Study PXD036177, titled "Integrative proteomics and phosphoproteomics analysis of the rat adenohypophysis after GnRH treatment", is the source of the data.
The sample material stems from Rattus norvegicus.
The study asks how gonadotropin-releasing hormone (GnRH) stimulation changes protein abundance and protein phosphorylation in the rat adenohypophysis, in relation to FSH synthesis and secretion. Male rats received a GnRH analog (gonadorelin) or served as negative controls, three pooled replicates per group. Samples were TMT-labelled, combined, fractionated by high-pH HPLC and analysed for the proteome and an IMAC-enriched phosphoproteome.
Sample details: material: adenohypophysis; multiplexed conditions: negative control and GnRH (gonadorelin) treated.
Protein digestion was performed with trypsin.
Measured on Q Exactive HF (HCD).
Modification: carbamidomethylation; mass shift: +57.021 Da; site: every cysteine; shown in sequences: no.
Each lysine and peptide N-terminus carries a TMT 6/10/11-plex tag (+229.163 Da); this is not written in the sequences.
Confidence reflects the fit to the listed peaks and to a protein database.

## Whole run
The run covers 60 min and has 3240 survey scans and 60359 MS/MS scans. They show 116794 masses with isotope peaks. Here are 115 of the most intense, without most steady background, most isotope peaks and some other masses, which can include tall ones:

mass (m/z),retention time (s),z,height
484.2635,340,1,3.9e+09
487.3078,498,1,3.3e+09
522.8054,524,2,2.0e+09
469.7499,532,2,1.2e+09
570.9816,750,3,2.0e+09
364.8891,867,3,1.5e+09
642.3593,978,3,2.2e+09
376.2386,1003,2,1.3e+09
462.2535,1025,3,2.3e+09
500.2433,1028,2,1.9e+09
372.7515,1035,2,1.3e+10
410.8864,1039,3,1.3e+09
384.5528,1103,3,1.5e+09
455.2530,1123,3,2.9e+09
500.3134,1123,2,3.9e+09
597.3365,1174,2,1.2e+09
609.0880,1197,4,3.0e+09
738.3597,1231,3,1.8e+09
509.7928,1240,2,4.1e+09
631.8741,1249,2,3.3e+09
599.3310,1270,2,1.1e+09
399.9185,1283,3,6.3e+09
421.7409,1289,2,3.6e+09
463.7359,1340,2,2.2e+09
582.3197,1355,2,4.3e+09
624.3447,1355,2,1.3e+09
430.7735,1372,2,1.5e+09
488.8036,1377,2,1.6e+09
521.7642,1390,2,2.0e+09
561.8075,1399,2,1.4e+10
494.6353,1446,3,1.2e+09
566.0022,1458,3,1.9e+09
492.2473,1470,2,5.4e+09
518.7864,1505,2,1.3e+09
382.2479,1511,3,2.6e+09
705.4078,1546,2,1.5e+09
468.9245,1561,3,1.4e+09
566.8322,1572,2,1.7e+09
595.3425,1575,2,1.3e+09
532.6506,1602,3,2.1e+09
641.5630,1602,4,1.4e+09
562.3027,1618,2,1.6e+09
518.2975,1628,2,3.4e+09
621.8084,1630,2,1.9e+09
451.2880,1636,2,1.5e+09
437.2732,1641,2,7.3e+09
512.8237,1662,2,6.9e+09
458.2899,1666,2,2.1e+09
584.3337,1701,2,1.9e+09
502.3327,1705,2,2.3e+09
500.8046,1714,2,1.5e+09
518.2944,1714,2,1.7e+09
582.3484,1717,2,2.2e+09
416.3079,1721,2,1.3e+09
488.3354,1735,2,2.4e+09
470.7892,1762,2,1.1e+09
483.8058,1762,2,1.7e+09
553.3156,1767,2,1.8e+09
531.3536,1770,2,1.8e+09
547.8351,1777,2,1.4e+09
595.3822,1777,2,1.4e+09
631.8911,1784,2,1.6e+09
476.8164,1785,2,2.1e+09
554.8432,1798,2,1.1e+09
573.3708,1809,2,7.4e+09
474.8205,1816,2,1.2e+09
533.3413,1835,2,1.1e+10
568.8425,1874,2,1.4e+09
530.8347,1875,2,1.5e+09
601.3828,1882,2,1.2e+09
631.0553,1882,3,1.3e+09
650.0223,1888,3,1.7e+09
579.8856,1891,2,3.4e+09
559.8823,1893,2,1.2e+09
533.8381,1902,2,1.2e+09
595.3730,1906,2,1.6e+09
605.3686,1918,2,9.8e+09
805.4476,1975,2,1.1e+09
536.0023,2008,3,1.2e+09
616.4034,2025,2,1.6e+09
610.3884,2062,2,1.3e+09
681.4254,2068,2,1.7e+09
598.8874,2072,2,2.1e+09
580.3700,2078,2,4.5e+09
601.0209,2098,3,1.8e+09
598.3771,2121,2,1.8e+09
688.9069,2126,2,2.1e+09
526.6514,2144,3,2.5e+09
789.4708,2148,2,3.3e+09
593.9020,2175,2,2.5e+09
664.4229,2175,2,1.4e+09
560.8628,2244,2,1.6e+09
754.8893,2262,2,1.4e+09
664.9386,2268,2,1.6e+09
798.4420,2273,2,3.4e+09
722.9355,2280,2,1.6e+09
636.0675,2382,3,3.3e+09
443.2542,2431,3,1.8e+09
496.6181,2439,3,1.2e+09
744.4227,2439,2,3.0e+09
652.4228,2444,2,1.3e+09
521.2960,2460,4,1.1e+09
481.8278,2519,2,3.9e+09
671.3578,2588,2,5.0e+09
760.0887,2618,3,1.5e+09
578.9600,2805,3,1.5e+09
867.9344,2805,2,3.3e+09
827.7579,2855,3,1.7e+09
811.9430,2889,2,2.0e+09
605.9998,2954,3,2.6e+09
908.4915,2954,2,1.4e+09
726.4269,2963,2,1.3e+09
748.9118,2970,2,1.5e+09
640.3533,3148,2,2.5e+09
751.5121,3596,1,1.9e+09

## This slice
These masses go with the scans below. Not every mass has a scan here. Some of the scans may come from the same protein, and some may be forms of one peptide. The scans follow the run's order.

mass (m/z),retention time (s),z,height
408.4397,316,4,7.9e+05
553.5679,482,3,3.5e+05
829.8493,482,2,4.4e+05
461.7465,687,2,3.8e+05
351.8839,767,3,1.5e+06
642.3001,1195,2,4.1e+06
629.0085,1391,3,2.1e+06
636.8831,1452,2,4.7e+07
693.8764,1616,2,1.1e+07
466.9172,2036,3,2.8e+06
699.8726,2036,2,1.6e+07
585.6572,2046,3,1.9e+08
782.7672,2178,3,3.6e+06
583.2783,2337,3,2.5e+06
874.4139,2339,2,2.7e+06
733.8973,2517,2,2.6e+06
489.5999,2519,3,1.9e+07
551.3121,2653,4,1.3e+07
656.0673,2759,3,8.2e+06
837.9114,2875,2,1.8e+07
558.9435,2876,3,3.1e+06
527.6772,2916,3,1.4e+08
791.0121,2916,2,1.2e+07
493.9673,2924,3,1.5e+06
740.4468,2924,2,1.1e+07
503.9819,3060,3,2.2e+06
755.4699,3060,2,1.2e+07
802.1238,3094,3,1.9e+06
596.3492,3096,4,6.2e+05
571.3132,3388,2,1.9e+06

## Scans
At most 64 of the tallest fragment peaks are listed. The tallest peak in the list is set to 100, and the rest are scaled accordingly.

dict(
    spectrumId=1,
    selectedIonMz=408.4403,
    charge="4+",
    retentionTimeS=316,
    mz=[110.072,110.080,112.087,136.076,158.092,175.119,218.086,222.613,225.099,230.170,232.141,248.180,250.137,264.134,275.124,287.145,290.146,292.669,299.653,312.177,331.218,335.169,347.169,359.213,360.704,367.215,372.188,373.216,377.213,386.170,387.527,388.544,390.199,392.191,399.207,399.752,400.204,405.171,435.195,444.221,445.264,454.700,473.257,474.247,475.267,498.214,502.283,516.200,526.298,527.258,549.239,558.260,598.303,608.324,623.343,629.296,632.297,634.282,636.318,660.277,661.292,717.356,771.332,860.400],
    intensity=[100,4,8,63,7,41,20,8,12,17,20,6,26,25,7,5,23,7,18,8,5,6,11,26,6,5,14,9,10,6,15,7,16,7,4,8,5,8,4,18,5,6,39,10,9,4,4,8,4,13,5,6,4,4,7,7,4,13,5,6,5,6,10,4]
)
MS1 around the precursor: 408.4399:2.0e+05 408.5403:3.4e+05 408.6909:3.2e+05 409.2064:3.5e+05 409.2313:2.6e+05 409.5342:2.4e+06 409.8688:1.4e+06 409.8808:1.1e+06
Possible peptides:
#1 ENYSHHTQDDR	secure
Peak identities: imm(H) = 110.07, imm(R-NH3) = 112.09, imm(Y) = 136.08, y1-NH3 = 158.09, y1 = 175.12, internal SH = 225.10, cleaved tag = 230.17, internal HH = 275.12, y2 = 290.15, a1 = 331.22, b1 = 359.21, y6++ = 386.17, y3 = 405.17, a2 = 445.26, y7++ = 454.70, b2 = 473.26, y8++ = 498.21, y4-NH3 = 516.20, a3 = 608.32, y5 = 634.28, b3 = 636.32, y6 = 771.33, b5 = 860.40

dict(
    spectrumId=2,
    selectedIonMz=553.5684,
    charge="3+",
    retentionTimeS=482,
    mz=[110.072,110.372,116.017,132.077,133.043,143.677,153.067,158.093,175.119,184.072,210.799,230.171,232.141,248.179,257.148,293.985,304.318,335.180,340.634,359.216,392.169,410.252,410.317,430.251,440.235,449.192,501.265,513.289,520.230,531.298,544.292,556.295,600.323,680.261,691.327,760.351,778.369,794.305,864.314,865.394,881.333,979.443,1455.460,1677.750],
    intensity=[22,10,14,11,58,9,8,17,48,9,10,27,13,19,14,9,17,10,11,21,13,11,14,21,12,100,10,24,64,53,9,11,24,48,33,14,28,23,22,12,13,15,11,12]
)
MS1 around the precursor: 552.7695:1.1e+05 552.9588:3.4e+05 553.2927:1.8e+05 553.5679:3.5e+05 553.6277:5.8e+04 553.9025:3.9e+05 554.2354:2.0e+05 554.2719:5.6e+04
Possible peptides:
#1 EATCSSNCAGCGR	secure
Peak identities: imm(C(cam)) = 133.04, y1-NH3 = 158.09, y1 = 175.12, cleaved tag = 230.17, y2 = 232.14, y6++ = 340.63, b1 = 359.22, y3 = 392.17, b2 = 430.25, y4 = 449.19, b3-H2O = 513.29, y5 = 520.23, b3 = 531.30, y6 = 680.26, b4 = 691.33, b5-H2O = 760.35, b5 = 778.37, y7 = 794.31, y8-NH3 = 864.31, b6 = 865.39, y8 = 881.33, b7 = 979.44

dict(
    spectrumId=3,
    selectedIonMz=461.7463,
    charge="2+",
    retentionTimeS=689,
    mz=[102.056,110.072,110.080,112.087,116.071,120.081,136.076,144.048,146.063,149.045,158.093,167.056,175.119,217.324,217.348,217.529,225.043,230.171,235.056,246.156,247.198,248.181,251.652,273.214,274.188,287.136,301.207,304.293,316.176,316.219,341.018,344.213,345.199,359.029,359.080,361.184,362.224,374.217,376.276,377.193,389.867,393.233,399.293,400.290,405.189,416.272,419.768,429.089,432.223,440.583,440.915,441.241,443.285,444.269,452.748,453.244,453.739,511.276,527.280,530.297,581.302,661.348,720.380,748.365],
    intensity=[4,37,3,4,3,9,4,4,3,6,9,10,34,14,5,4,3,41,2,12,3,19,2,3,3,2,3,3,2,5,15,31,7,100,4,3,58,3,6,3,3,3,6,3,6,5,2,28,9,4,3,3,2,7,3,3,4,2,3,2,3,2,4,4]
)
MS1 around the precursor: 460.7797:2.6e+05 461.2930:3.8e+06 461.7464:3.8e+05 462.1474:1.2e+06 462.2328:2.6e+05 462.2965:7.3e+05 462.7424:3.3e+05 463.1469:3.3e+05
Possible peptides: not identified

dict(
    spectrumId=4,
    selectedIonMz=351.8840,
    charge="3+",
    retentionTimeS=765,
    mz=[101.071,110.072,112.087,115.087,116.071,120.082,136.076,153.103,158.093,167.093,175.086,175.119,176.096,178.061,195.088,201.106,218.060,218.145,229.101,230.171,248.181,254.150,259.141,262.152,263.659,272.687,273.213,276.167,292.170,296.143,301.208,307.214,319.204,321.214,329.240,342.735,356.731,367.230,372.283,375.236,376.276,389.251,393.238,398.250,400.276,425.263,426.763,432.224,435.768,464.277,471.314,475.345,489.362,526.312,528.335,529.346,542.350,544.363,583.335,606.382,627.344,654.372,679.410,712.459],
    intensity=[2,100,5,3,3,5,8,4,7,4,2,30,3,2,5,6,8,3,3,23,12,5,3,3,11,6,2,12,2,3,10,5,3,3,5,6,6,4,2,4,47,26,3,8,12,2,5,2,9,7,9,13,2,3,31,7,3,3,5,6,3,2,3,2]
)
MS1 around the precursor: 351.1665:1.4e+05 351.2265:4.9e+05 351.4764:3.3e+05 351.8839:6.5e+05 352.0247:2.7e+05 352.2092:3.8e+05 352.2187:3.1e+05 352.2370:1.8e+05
Possible peptides:
#1 AVAGHLTR	secure
Peak identities: imm(H) = 110.07, imm(R-NH3) = 112.09, y1-NH3 = 158.09, internal GH-CO = 167.09, y1 = 175.12, internal GH = 195.09, cleaved tag = 230.17, y2-NH3 = 259.14, y4++ = 263.66, a1 = 273.21, y2 = 276.17, y5++ = 292.17, b1 = 301.21, a2 = 372.28, y3 = 389.25, b2 = 400.28, b3 = 471.31, y4 = 526.31, b4 = 528.34, y5 = 583.34, y6 = 654.37

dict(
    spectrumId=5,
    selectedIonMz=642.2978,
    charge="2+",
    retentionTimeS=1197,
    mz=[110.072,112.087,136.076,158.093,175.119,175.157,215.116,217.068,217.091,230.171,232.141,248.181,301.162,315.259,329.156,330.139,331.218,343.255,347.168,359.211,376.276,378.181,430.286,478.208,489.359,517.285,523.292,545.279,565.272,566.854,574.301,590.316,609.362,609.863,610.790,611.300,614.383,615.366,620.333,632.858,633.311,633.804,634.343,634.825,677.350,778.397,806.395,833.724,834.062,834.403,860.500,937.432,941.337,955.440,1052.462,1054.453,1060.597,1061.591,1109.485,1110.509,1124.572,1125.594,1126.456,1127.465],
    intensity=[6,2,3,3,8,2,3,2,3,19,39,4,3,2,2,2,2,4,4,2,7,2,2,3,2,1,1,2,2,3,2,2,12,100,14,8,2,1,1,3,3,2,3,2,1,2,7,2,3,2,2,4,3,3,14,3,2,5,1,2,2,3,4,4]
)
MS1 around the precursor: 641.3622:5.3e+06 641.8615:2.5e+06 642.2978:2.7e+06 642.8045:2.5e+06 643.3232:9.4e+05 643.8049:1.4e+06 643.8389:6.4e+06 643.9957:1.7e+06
Possible peptides:
#1 LSCSEMN[Deamidated]GR	probable
Peak identities: imm(R-NH3) = 112.09, y1-NH3 = 158.09, y1 = 175.12, y2-NH3 = 215.12, cleaved tag = 230.17, y2 = 232.14, a1 = 315.26, y3-H2O = 329.16, y3-NH3 = 330.14, b1 = 343.26, y3 = 347.17, b2 = 430.29, y4 = 478.21, b3 = 590.32, b4 = 677.35, a5 = 778.40, b5 = 806.40, b6 = 937.43, y8 = 941.34, b7 = 1052.46, b8 = 1109.49

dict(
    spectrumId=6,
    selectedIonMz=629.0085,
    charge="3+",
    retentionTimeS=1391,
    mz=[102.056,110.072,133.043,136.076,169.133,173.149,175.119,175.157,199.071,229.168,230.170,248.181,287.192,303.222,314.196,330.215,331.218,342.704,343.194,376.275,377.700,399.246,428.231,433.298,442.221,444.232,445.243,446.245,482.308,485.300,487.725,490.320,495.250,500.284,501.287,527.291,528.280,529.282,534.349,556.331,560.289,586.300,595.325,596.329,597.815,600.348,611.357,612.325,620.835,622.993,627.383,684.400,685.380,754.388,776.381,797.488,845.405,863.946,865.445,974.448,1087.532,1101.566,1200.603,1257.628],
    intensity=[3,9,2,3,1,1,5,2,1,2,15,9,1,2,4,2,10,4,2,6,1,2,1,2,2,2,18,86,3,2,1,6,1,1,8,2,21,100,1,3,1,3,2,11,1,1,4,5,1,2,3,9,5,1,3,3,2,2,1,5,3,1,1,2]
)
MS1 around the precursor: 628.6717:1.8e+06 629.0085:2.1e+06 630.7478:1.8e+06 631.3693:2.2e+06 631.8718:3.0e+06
Possible peptides:
#1 GIFLHLSNQHEFGR picked at isotope +1	outside chance
#2 GIFHLLSNQHEFGR picked at isotope +1	outside chance
The peaks leave doubt about the order of one residue pair.
Peak identities (first sequence): imm(E) = 102.06, imm(H) = 110.07, y1 = 175.12, cleaved tag = 230.17, b1 = 287.19, b5++ = 399.25, y8++ = 487.73, b8++ = 556.33, b9-H2O++ = 611.36, p-NH3+++ = 622.99, b5 = 797.49, y8 = 974.45, y9 = 1087.53

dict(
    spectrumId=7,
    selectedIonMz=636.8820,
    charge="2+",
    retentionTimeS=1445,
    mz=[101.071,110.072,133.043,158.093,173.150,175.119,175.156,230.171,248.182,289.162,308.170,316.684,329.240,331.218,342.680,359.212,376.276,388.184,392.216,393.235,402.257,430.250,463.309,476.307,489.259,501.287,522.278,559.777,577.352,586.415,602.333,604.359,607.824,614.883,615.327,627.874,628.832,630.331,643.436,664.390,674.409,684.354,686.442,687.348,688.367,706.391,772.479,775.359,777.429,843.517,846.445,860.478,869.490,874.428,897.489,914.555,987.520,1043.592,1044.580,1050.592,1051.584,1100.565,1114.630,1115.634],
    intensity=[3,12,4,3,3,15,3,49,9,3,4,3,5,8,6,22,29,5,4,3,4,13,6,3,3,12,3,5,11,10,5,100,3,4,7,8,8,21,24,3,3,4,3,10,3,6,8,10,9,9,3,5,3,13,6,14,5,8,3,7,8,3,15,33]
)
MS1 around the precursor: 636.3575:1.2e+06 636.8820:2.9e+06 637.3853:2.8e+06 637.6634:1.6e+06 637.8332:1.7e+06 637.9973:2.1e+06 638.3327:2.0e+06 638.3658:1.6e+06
Possible peptides:
#1 AEQEPLK	favoured
#2 EAQEPLK	outside chance
The peaks leave doubt about the order of one residue pair.
Peak identities (first sequence): imm(Q) = 101.07, cleaved tag = 230.17, y1 = 376.28, a2 = 402.26, b2 = 430.25, y3 = 586.42, p-H2O++ = 627.87, b4 = 687.35, y5 = 843.52, a6 = 869.49, b6 = 897.49

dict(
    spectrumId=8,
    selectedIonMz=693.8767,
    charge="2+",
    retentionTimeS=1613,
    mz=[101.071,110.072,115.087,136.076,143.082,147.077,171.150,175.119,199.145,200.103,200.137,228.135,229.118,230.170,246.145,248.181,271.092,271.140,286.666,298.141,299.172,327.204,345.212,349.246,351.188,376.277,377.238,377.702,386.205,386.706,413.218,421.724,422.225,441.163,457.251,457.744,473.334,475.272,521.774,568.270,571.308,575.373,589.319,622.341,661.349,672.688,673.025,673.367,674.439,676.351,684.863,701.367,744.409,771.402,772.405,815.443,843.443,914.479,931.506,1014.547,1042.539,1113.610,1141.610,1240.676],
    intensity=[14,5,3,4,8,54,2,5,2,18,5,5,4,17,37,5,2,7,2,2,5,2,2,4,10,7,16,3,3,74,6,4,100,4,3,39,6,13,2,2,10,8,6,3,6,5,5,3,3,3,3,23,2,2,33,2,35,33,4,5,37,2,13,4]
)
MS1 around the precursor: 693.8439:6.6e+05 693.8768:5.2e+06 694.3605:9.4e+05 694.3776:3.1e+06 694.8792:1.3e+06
Possible peptides:
#1 GSTPEAAAQVVQ	secure
Peak identities: imm(Q) = 101.07, y1 = 147.08, y2-H2O = 228.14, y2-NH3 = 229.12, cleaved tag = 230.17, y2 = 246.15, internal AAQ = 271.14, internal PEA = 298.14, internal AQV = 299.17, y3-H2O = 327.20, y3 = 345.21, b3 = 475.27, internal PEAAAQ = 568.27, b5 = 701.37, a6 = 744.41, b6 = 772.41, a7 = 815.44, b7 = 843.44, b8 = 914.48, a9 = 1014.55, b9 = 1042.54, a10 = 1113.61, b10 = 1141.61, b11 = 1240.68

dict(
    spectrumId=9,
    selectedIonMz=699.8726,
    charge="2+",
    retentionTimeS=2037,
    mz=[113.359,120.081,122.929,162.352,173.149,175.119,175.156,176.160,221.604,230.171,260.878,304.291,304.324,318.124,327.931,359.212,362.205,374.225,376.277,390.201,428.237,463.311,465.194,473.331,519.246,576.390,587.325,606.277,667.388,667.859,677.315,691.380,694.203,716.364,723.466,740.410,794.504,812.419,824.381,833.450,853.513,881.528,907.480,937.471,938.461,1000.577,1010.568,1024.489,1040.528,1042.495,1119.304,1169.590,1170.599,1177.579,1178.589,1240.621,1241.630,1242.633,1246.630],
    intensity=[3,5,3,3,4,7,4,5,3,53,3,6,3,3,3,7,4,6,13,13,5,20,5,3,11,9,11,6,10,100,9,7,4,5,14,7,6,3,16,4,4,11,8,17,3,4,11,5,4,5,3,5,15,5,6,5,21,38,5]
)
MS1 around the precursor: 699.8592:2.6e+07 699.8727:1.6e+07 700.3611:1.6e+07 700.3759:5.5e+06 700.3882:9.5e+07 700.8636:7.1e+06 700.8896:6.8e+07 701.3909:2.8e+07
Possible peptides:
#1 EIDEFCK	probable
Peak identities: imm(F) = 120.08, cleaved tag = 230.17, b1 = 359.21, y1 = 376.28, b3 = 587.33, b4 = 716.36, y4 = 812.42, y6 = 1040.53
Likely also present: CESAFLSK/2 at m/z 700.39, with y2 = 463.31, b2 = 519.25, y3 = 576.39, b3 = 606.28, b4 = 677.32, y4 = 723.47, b5 = 824.38, y6 = 881.53, b6 = 937.47, y7 = 1010.57

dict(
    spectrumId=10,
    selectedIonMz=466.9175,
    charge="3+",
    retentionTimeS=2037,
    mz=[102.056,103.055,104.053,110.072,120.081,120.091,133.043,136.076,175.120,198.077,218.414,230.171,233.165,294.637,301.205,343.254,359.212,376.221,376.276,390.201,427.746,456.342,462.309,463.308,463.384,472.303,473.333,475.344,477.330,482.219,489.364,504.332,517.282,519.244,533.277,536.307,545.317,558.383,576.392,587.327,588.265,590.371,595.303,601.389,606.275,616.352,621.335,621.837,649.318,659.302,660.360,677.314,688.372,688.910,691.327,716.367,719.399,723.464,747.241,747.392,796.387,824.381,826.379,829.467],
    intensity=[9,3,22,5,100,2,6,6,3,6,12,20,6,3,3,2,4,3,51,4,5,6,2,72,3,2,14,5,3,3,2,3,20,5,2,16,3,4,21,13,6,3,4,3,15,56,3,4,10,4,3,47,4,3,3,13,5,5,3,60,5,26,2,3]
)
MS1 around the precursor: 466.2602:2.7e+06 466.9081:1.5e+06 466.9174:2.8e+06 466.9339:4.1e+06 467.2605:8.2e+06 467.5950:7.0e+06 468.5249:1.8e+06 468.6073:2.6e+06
The same neutral mass as scan 9, at another charge and at about the same time. The peaks in common include scan 9's b1, b3, b4 and y1.
Possible peptides:
#1 EIDEFCK	secure
Peak identities: imm(E) = 102.06, imm(F) = 120.08, imm(C(cam)) = 133.04, cleaved tag = 230.17, b1 = 359.21, y1 = 376.28, b2 = 472.30, y2 = 536.31, b3 = 587.33, a4 = 688.37, b4 = 716.37

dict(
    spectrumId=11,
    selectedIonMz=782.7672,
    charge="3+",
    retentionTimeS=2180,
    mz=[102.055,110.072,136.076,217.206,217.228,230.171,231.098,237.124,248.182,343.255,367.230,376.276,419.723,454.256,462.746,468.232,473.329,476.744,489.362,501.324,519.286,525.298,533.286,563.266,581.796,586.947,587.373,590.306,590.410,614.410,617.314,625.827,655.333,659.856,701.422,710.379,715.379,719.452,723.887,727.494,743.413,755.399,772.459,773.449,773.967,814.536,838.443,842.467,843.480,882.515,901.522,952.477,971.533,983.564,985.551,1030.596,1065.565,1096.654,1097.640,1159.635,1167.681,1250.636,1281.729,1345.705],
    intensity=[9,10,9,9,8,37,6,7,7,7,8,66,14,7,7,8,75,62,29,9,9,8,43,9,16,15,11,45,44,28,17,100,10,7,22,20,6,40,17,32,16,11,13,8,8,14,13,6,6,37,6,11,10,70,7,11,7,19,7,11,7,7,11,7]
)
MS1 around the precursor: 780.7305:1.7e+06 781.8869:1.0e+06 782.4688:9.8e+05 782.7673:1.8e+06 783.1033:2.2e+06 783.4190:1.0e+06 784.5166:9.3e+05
Possible peptides:
#1 HSAGQQNLNAITYETLK	secure
Peak identities: imm(E) = 102.06, imm(H) = 110.07, imm(Y) = 136.08, cleaved tag = 230.17, internal ET = 231.10, b1 = 367.23, y1 = 376.28, b6++ = 419.72, b7-NH3++ = 468.23, b7++ = 476.74, y2 = 489.36, b3 = 525.30, b8++ = 533.29, b9-NH3++ = 581.80, b9++ = 590.31, y3 = 590.41, b10-NH3++ = 617.31, b10++ = 625.83, b5 = 710.38, y4 = 719.45, b12-H2O++ = 723.89, b6 = 838.44, y5 = 882.52, b7 = 952.48, y6 = 983.56, b8 = 1065.57, y7 = 1096.65, y8 = 1167.68, b10 = 1250.64, y9 = 1281.73

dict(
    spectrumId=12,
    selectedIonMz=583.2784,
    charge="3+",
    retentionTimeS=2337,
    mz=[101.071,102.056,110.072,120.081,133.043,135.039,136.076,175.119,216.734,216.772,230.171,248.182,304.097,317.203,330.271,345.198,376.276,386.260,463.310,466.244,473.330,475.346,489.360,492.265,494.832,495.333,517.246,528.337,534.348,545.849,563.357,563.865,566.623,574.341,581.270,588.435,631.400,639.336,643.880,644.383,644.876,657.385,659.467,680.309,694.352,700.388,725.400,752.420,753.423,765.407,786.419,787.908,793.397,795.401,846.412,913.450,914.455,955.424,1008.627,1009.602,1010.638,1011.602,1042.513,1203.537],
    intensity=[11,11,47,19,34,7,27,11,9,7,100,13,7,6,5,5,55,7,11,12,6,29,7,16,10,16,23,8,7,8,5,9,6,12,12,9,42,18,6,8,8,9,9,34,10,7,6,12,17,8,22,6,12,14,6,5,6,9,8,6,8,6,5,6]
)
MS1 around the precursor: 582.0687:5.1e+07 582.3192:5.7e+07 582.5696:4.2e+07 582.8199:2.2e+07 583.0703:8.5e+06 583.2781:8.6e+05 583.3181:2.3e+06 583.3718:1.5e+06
Possible peptides:
#1 N[Deamidated]GDYLCTLDYQR	secure
Peak identities: imm(Q) = 101.07, imm(C(cam)) = 133.04, imm(Y) = 136.08, y1 = 175.12, cleaved tag = 230.17, a1 = 317.20, b1 = 345.20, y3 = 466.24, b3 = 517.25, y4 = 581.27, b4 = 680.31, y5 = 694.35, b5 = 793.40, y6 = 795.40, y7 = 955.42

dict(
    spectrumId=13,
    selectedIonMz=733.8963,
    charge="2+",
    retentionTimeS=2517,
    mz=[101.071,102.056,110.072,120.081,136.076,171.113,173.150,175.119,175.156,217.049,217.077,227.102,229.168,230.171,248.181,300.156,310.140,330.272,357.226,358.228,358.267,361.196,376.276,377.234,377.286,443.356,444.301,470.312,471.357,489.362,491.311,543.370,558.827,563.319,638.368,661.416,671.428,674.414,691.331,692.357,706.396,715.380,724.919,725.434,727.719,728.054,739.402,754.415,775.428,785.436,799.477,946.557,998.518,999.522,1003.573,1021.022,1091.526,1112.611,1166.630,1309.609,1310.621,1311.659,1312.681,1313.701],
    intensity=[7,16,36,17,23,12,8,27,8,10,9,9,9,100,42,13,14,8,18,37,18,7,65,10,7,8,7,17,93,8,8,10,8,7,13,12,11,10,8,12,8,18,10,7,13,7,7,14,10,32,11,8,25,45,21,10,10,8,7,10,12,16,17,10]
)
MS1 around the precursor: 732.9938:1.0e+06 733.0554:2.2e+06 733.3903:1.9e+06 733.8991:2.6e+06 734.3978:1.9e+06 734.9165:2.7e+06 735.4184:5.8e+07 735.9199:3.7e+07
Possible peptides:
#1 FWEHFDK	secure
Peak identities: imm(E) = 102.06, imm(H) = 110.07, imm(F) = 120.08, cleaved tag = 230.17, y1-H2O = 358.27, y1 = 376.28, b1 = 377.23, y2 = 491.31, b2 = 563.32, y3 = 638.37, b3 = 692.36, y4 = 775.43, b6 = 1091.53

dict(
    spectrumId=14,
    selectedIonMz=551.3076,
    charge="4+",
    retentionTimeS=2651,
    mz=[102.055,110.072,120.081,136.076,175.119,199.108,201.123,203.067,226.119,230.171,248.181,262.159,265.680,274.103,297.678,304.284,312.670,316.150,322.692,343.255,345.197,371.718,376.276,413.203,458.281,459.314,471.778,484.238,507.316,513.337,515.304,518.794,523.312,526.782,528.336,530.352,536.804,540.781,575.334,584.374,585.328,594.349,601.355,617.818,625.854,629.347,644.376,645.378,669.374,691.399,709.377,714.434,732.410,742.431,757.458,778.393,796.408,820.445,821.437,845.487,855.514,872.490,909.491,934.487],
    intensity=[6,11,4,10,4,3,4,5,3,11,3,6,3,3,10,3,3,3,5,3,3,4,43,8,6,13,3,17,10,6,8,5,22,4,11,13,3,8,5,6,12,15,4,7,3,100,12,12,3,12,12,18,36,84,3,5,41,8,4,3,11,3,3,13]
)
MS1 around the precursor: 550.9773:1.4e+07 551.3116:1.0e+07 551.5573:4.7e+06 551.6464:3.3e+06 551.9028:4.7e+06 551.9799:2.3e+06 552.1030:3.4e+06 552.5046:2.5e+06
Possible peptides:
#1 LAGGYENVPTVDIHMK	secure
Peak identities: imm(E) = 102.06, imm(H) = 110.07, imm(Y) = 136.08, cleaved tag = 230.17, internal TVD = 316.15, y3++ = 322.69, b1 = 343.26, y1 = 376.28, internal PTVD = 413.20, y2 = 507.32, b4 = 528.34, y7++ = 536.80, y8++ = 585.33, y9-H2O++ = 625.85, y3 = 644.38, b5 = 691.40, y4 = 757.46, b6 = 820.45, y5 = 872.49, b7 = 934.49

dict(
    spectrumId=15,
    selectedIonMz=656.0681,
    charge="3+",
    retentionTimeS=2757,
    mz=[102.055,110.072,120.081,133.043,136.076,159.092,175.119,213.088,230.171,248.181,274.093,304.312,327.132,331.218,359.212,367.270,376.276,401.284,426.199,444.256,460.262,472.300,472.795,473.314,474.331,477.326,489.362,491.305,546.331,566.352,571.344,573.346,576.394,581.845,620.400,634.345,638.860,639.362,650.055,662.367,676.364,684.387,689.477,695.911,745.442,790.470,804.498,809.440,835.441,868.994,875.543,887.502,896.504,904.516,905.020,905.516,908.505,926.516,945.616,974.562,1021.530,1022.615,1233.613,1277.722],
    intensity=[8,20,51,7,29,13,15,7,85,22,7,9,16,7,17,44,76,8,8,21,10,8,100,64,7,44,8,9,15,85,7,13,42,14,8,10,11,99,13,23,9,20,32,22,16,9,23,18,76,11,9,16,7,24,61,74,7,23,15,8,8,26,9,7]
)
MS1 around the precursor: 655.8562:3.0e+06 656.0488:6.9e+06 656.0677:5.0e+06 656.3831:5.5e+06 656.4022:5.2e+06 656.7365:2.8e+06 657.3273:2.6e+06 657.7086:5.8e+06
Possible peptides:
#1 EKIDFADIVTK	secure
Peak identities: imm(E) = 102.06, imm(F) = 120.08, cleaved tag = 230.17, a1 = 331.22, b1 = 359.21, y1 = 376.28, b4++ = 472.80, y2 = 477.33, b5++ = 546.33, y3 = 576.39, b6++ = 581.85, b7++ = 639.36, p-H2O+++ = 650.06, y4 = 689.48, b8++ = 695.91, b9++ = 745.44, y5 = 804.50, y6 = 875.54, y7 = 1022.62, b7 = 1277.72

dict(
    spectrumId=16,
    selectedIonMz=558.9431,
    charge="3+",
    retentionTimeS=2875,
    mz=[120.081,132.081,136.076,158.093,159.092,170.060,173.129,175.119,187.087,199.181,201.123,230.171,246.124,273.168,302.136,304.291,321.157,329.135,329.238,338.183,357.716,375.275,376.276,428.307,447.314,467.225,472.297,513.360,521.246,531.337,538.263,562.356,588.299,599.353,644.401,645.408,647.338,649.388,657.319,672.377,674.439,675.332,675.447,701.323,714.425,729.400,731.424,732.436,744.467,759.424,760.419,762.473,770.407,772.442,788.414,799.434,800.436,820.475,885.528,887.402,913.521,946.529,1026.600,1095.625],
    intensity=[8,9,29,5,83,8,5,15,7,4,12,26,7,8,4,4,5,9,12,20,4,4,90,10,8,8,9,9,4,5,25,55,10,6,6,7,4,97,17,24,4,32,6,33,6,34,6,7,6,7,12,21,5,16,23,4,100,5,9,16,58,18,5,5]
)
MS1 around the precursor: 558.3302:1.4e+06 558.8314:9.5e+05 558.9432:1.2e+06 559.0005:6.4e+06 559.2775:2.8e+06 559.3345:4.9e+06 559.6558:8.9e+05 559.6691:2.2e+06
Possible peptides:
#1 DGWSLWYAEYR	secure
Peak identities: imm(Y) = 136.08, y1-NH3 = 158.09, imm(W) = 159.09, y1 = 175.12, cleaved tag = 230.17, y2-NH3 = 321.16, y2 = 338.18, y3 = 467.23, y4 = 538.26, b3 = 588.30, a4 = 647.34, b4-H2O = 657.32, b4 = 675.33, y5 = 701.32, a5 = 760.42, b5-H2O = 770.41, b5 = 788.41, y6 = 887.40

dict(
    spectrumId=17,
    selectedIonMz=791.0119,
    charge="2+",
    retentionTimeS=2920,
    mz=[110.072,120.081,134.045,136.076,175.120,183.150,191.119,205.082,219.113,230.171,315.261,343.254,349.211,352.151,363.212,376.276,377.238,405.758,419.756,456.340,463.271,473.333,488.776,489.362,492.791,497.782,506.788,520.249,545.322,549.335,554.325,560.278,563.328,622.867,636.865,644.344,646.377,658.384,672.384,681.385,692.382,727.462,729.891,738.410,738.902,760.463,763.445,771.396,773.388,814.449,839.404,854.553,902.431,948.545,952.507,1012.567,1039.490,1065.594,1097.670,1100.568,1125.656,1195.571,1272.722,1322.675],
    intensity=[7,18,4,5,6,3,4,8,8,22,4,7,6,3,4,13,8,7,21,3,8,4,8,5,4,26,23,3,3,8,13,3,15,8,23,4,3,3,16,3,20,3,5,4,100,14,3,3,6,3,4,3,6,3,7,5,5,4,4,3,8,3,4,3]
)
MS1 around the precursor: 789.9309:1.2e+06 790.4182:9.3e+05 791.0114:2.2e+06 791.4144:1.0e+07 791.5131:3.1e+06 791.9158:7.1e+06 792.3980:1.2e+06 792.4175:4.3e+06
Possible peptides:
#1 ILGLLDTHLK	probable
Peak identities: imm(H) = 110.07, cleaved tag = 230.17, a1 = 315.26, b1 = 343.25, y1 = 376.28, b2 = 456.34, y2 = 489.36, y4 = 727.46, b6 = 854.55

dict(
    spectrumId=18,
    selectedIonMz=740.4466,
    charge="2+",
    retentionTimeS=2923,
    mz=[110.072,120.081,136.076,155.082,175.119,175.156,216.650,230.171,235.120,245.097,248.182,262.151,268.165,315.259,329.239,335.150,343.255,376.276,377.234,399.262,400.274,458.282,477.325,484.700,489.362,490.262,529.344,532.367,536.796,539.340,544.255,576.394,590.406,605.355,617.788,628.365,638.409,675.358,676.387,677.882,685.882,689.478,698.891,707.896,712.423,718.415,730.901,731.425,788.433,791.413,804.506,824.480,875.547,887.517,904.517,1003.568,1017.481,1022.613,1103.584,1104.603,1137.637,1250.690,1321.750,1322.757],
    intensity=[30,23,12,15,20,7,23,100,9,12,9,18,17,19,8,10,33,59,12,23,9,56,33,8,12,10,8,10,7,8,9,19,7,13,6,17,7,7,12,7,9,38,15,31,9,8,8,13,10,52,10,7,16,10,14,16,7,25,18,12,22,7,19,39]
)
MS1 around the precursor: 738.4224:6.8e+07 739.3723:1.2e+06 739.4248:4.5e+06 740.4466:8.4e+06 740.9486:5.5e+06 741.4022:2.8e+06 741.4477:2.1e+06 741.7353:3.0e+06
Relative to scan 15, this peptide measures about 486.30 Da lighter. Recurring here: scan 15's y1, y2, y3, y4, y5, y6 and y7. Moved by the same mass: that scan's b7 to 791.41 (b5 here).
Possible peptides:
#1 IDFADIVTK	secure
Peak identities: imm(F) = 120.08, cleaved tag = 230.17, a1 = 315.26, b1 = 343.26, y1 = 376.28, b2 = 458.28, y2 = 477.33, y3 = 576.39, b3 = 605.36, b4 = 676.39, y4 = 689.48, b5 = 791.41, y5 = 804.51, y6 = 875.55, b7 = 1003.57, y7 = 1022.61, y8 = 1137.64

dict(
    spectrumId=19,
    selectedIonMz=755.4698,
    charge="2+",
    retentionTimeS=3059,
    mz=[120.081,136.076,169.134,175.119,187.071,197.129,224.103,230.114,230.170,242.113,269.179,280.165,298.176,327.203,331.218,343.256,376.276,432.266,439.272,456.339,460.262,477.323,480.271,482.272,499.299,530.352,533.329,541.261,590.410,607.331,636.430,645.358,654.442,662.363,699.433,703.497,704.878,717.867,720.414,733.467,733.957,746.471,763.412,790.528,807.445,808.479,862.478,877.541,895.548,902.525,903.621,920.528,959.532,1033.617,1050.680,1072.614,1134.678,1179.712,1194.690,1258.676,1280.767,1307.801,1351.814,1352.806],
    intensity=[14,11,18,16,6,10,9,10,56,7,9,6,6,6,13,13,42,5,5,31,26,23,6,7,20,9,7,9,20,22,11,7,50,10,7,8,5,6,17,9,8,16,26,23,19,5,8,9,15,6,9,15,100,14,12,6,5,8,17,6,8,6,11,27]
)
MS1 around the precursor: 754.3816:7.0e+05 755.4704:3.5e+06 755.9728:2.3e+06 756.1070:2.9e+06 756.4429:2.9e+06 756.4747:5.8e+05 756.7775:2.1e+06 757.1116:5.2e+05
Possible peptides:
#1 TEFLSLLTK	secure
Peak identities: imm(F) = 120.08, cleaved tag = 230.17, b1 = 331.22, y1 = 376.28, a2 = 432.27, b2 = 460.26, y2 = 477.32, y3 = 590.41, b3 = 607.33, y4 = 703.50, b4 = 720.41, p-H2O++ = 746.47, y5 = 790.53, b5 = 807.45, b6-H2O = 902.53, y6 = 903.62, b6 = 920.53, b7 = 1033.62, y7 = 1050.68, b8 = 1134.68, y8 = 1179.71

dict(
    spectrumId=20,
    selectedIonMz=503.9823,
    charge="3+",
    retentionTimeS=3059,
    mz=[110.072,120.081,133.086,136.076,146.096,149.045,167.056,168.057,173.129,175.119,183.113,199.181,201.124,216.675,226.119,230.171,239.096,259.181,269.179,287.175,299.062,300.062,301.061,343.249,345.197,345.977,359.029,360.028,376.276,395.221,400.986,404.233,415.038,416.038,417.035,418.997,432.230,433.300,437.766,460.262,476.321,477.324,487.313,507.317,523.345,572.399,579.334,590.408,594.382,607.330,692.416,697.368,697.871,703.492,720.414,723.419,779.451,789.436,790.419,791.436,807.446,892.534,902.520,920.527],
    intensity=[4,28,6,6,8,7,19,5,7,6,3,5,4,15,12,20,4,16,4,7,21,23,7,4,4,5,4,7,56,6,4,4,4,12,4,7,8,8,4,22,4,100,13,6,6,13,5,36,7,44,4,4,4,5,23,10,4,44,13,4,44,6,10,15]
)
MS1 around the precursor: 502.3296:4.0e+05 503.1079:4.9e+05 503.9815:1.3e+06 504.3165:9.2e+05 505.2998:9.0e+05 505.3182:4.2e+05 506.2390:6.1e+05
The same neutral mass as scan 19, at another charge and at about the same time. Recurring here: that scan's b3, b4, b5, b6, y1, y2, y3 and y4.
Possible peptides:
#1 TEFLSLLTK	secure
Peak identities: imm(F) = 120.08, internal LS-CO = 173.13, internal LS-H2O = 183.11, internal LS = 201.12, cleaved tag = 230.17, y1 = 376.28, b2 = 460.26, y2 = 477.32, y3-H2O = 572.40, a3 = 579.33, y3 = 590.41, b3 = 607.33, a4 = 692.42, y4 = 703.49, b4 = 720.41, a5 = 779.45, b5-H2O = 789.44, b5 = 807.45, a6 = 892.53, b6-H2O = 902.52, b6 = 920.53

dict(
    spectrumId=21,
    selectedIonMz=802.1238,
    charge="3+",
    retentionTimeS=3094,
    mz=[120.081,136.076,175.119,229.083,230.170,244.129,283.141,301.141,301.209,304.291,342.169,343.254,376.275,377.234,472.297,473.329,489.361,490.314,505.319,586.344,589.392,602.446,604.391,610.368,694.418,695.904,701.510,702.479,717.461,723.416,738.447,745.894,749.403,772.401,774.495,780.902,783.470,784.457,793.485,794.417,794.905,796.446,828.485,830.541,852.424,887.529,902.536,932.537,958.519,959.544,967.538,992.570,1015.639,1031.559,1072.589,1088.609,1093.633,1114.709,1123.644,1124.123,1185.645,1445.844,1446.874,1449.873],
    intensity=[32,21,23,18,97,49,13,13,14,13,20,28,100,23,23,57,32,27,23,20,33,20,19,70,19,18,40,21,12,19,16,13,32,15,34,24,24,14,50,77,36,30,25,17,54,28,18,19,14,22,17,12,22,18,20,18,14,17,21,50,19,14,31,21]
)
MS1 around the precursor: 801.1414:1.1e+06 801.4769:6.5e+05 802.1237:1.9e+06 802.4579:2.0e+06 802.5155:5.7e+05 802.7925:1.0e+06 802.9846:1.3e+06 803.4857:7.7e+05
Possible peptides:
#1 LENYPIPELGPNDVLLK with a sodium ion in place of a proton (+21.982 Da) (unlocalised)	probable
Peak identities: imm(Y) = 136.08, cleaved tag = 230.17, b1 = 343.25, y1 = 376.28, b2 = 472.30, y2 = 489.36, b3 = 586.34, y3 = 602.45, y9++ = 610.37, y4 = 701.51, y11++ = 723.42, b4 = 749.40, p-NH3+++ = 796.45, y13++ = 828.49, y15-NH3++ = 958.52, b6 = 959.54, y16++ = 1031.56, b8 = 1185.65

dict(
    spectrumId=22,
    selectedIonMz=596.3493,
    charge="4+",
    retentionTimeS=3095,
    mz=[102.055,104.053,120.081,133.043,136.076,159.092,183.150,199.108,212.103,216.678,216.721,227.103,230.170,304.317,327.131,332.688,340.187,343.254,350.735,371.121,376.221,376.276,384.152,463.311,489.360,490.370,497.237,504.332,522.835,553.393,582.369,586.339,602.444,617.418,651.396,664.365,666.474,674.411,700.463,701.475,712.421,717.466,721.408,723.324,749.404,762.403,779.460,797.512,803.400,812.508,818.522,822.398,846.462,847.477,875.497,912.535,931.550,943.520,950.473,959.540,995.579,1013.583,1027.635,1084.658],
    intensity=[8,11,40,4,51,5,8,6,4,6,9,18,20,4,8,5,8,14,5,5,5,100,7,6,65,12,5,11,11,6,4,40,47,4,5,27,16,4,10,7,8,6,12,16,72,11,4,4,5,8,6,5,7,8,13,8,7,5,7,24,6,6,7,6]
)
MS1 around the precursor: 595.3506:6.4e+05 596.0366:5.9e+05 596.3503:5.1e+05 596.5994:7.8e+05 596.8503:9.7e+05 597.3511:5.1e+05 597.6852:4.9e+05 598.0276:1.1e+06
Relative to scan 21, the neutral mass is about 21.98 Da lighter. The peaks in common include that scan's b1, b3, b4, b6, y1, y2 and y3. Moved by the same mass, divided by the ion's charge: scan 21's y11++ to 712.42.
Possible peptides:
#1 LENYPIPELGPNDVLLK	secure
Peak identities: imm(E) = 102.06, imm(Y) = 136.08, internal PE-CO = 199.11, internal PN = 212.10, internal PE = 227.10, cleaved tag = 230.17, internal PND = 327.13, internal IPE = 340.19, b1 = 343.25, y1 = 376.28, internal GPND = 384.15, y2 = 489.36, b3 = 586.34, y3 = 602.44, y11++ = 712.42, a4 = 721.41, b4 = 749.40, b5 = 846.46, a6 = 931.55, b6 = 959.54, y7 = 1027.64, y8 = 1084.66

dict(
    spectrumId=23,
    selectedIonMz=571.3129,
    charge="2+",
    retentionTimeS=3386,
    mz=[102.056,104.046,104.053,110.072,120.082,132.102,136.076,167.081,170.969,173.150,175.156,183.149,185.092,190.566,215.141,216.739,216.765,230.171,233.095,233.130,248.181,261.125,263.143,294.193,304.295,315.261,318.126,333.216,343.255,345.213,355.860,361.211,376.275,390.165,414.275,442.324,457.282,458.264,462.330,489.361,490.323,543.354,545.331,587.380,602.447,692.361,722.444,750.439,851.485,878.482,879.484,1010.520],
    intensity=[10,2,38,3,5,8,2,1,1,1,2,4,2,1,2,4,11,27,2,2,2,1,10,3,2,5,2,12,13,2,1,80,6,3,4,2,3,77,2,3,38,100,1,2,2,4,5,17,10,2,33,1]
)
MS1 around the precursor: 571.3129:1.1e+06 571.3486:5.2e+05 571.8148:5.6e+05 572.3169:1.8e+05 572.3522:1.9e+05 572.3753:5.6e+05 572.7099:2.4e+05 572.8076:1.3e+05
Possible peptides:
#1 IFPYEML	secure
Peak identities: imm(E) = 102.06, imm(M) = 104.05, imm(F) = 120.08, y1 = 132.10, imm(Y) = 136.08, cleaved tag = 230.17, y2 = 263.14, a1 = 315.26, b1 = 343.26, internal PYE = 390.17, a2 = 462.33, b2 = 490.32, b3 = 587.38, a4 = 722.44, b4 = 750.44, a5 = 851.49, b5 = 879.48, b6 = 1010.52

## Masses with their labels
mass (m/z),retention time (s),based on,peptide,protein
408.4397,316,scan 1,ENYSHHTQDDR,Taf15
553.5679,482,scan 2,EATCSSNCAGCGR,Ablim1
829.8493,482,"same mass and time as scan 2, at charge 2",EATCSSNCAGCGR,Ablim1
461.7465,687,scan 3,unknown,-
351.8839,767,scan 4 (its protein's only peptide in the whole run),AVAGHLTR,Nagpa (rests on one peptide)
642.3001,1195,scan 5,LSCSEMN[Deamidated]GR,Clstn3
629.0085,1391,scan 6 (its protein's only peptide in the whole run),GIFLHLSNQHEFGR picked at isotope +1 (only a guess),"Plod3, if the peptide is right (rests on one peptide)"
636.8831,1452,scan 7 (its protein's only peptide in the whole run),AEQEPLK (uncertain),"Wdr62, if the peptide is right (rests on one peptide)"
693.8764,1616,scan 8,GSTPEAAAQVVQ,Eef1g
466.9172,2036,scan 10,EIDEFCK,Sord
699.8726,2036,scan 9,EIDEFCK,Sord
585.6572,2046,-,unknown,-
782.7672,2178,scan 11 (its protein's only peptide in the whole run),HSAGQQNLNAITYETLK,Crcp (rests on one peptide)
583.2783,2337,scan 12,N[Deamidated]GDYLCTLDYQR,Ablim1
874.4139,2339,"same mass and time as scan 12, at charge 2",N[Deamidated]GDYLCTLDYQR,Ablim1
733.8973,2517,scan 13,FWEHFDK,Eef1g
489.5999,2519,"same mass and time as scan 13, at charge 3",FWEHFDK,Eef1g
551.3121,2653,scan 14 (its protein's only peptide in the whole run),LAGGYENVPTVDIHMK,Plod3 (rests on one peptide)
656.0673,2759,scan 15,EKIDFADIVTK,Myo1e
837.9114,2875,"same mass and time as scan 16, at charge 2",DGWSLWYAEYR,Eef1g
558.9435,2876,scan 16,DGWSLWYAEYR,Eef1g
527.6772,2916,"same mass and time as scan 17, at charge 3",ILGLLDTHLK,Eef1g
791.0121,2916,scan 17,ILGLLDTHLK,Eef1g
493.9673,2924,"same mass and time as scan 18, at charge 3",IDFADIVTK,Myo1e
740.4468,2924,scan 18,IDFADIVTK,Myo1e
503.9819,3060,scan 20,TEFLSLLTK,Myo1e
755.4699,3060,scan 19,TEFLSLLTK,Myo1e
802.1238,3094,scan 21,LENYPIPELGPNDVLLK with a sodium ion in place of a proton (+21.982 Da) (unlocalised),Sord
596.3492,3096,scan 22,LENYPIPELGPNDVLLK,Sord
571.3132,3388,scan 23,IFPYEML,Ablim1

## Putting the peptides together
- Scans 2, 12 and 23: 3 peptides of Actin-binding LIM protein 1 (Ablim1, A0A8I5Y6A1). These scans cover residues 168-179, 246-258 and 826-832 of its 889 residues.
- Scans 8, 13, 16 and 17: 4 peptides of Elongation factor 1-gamma (Eef1g, Q68FR6). These scans cover residues 86-97, 138-147 and 310-327 of its 437 residues.
- Scans 9, 10, 21 and 22: 2 peptides of Sorbitol dehydrogenase (Sord, P27867). These scans cover residues 22-38 and 101-107 of its 357 residues.
- Scans 15, 18, 19 and 20: 3 peptides of Unconventional myosin-Ie (Myo1e, Q63356). These scans cover residues 762-772 and 851-859 of its 1107 residues.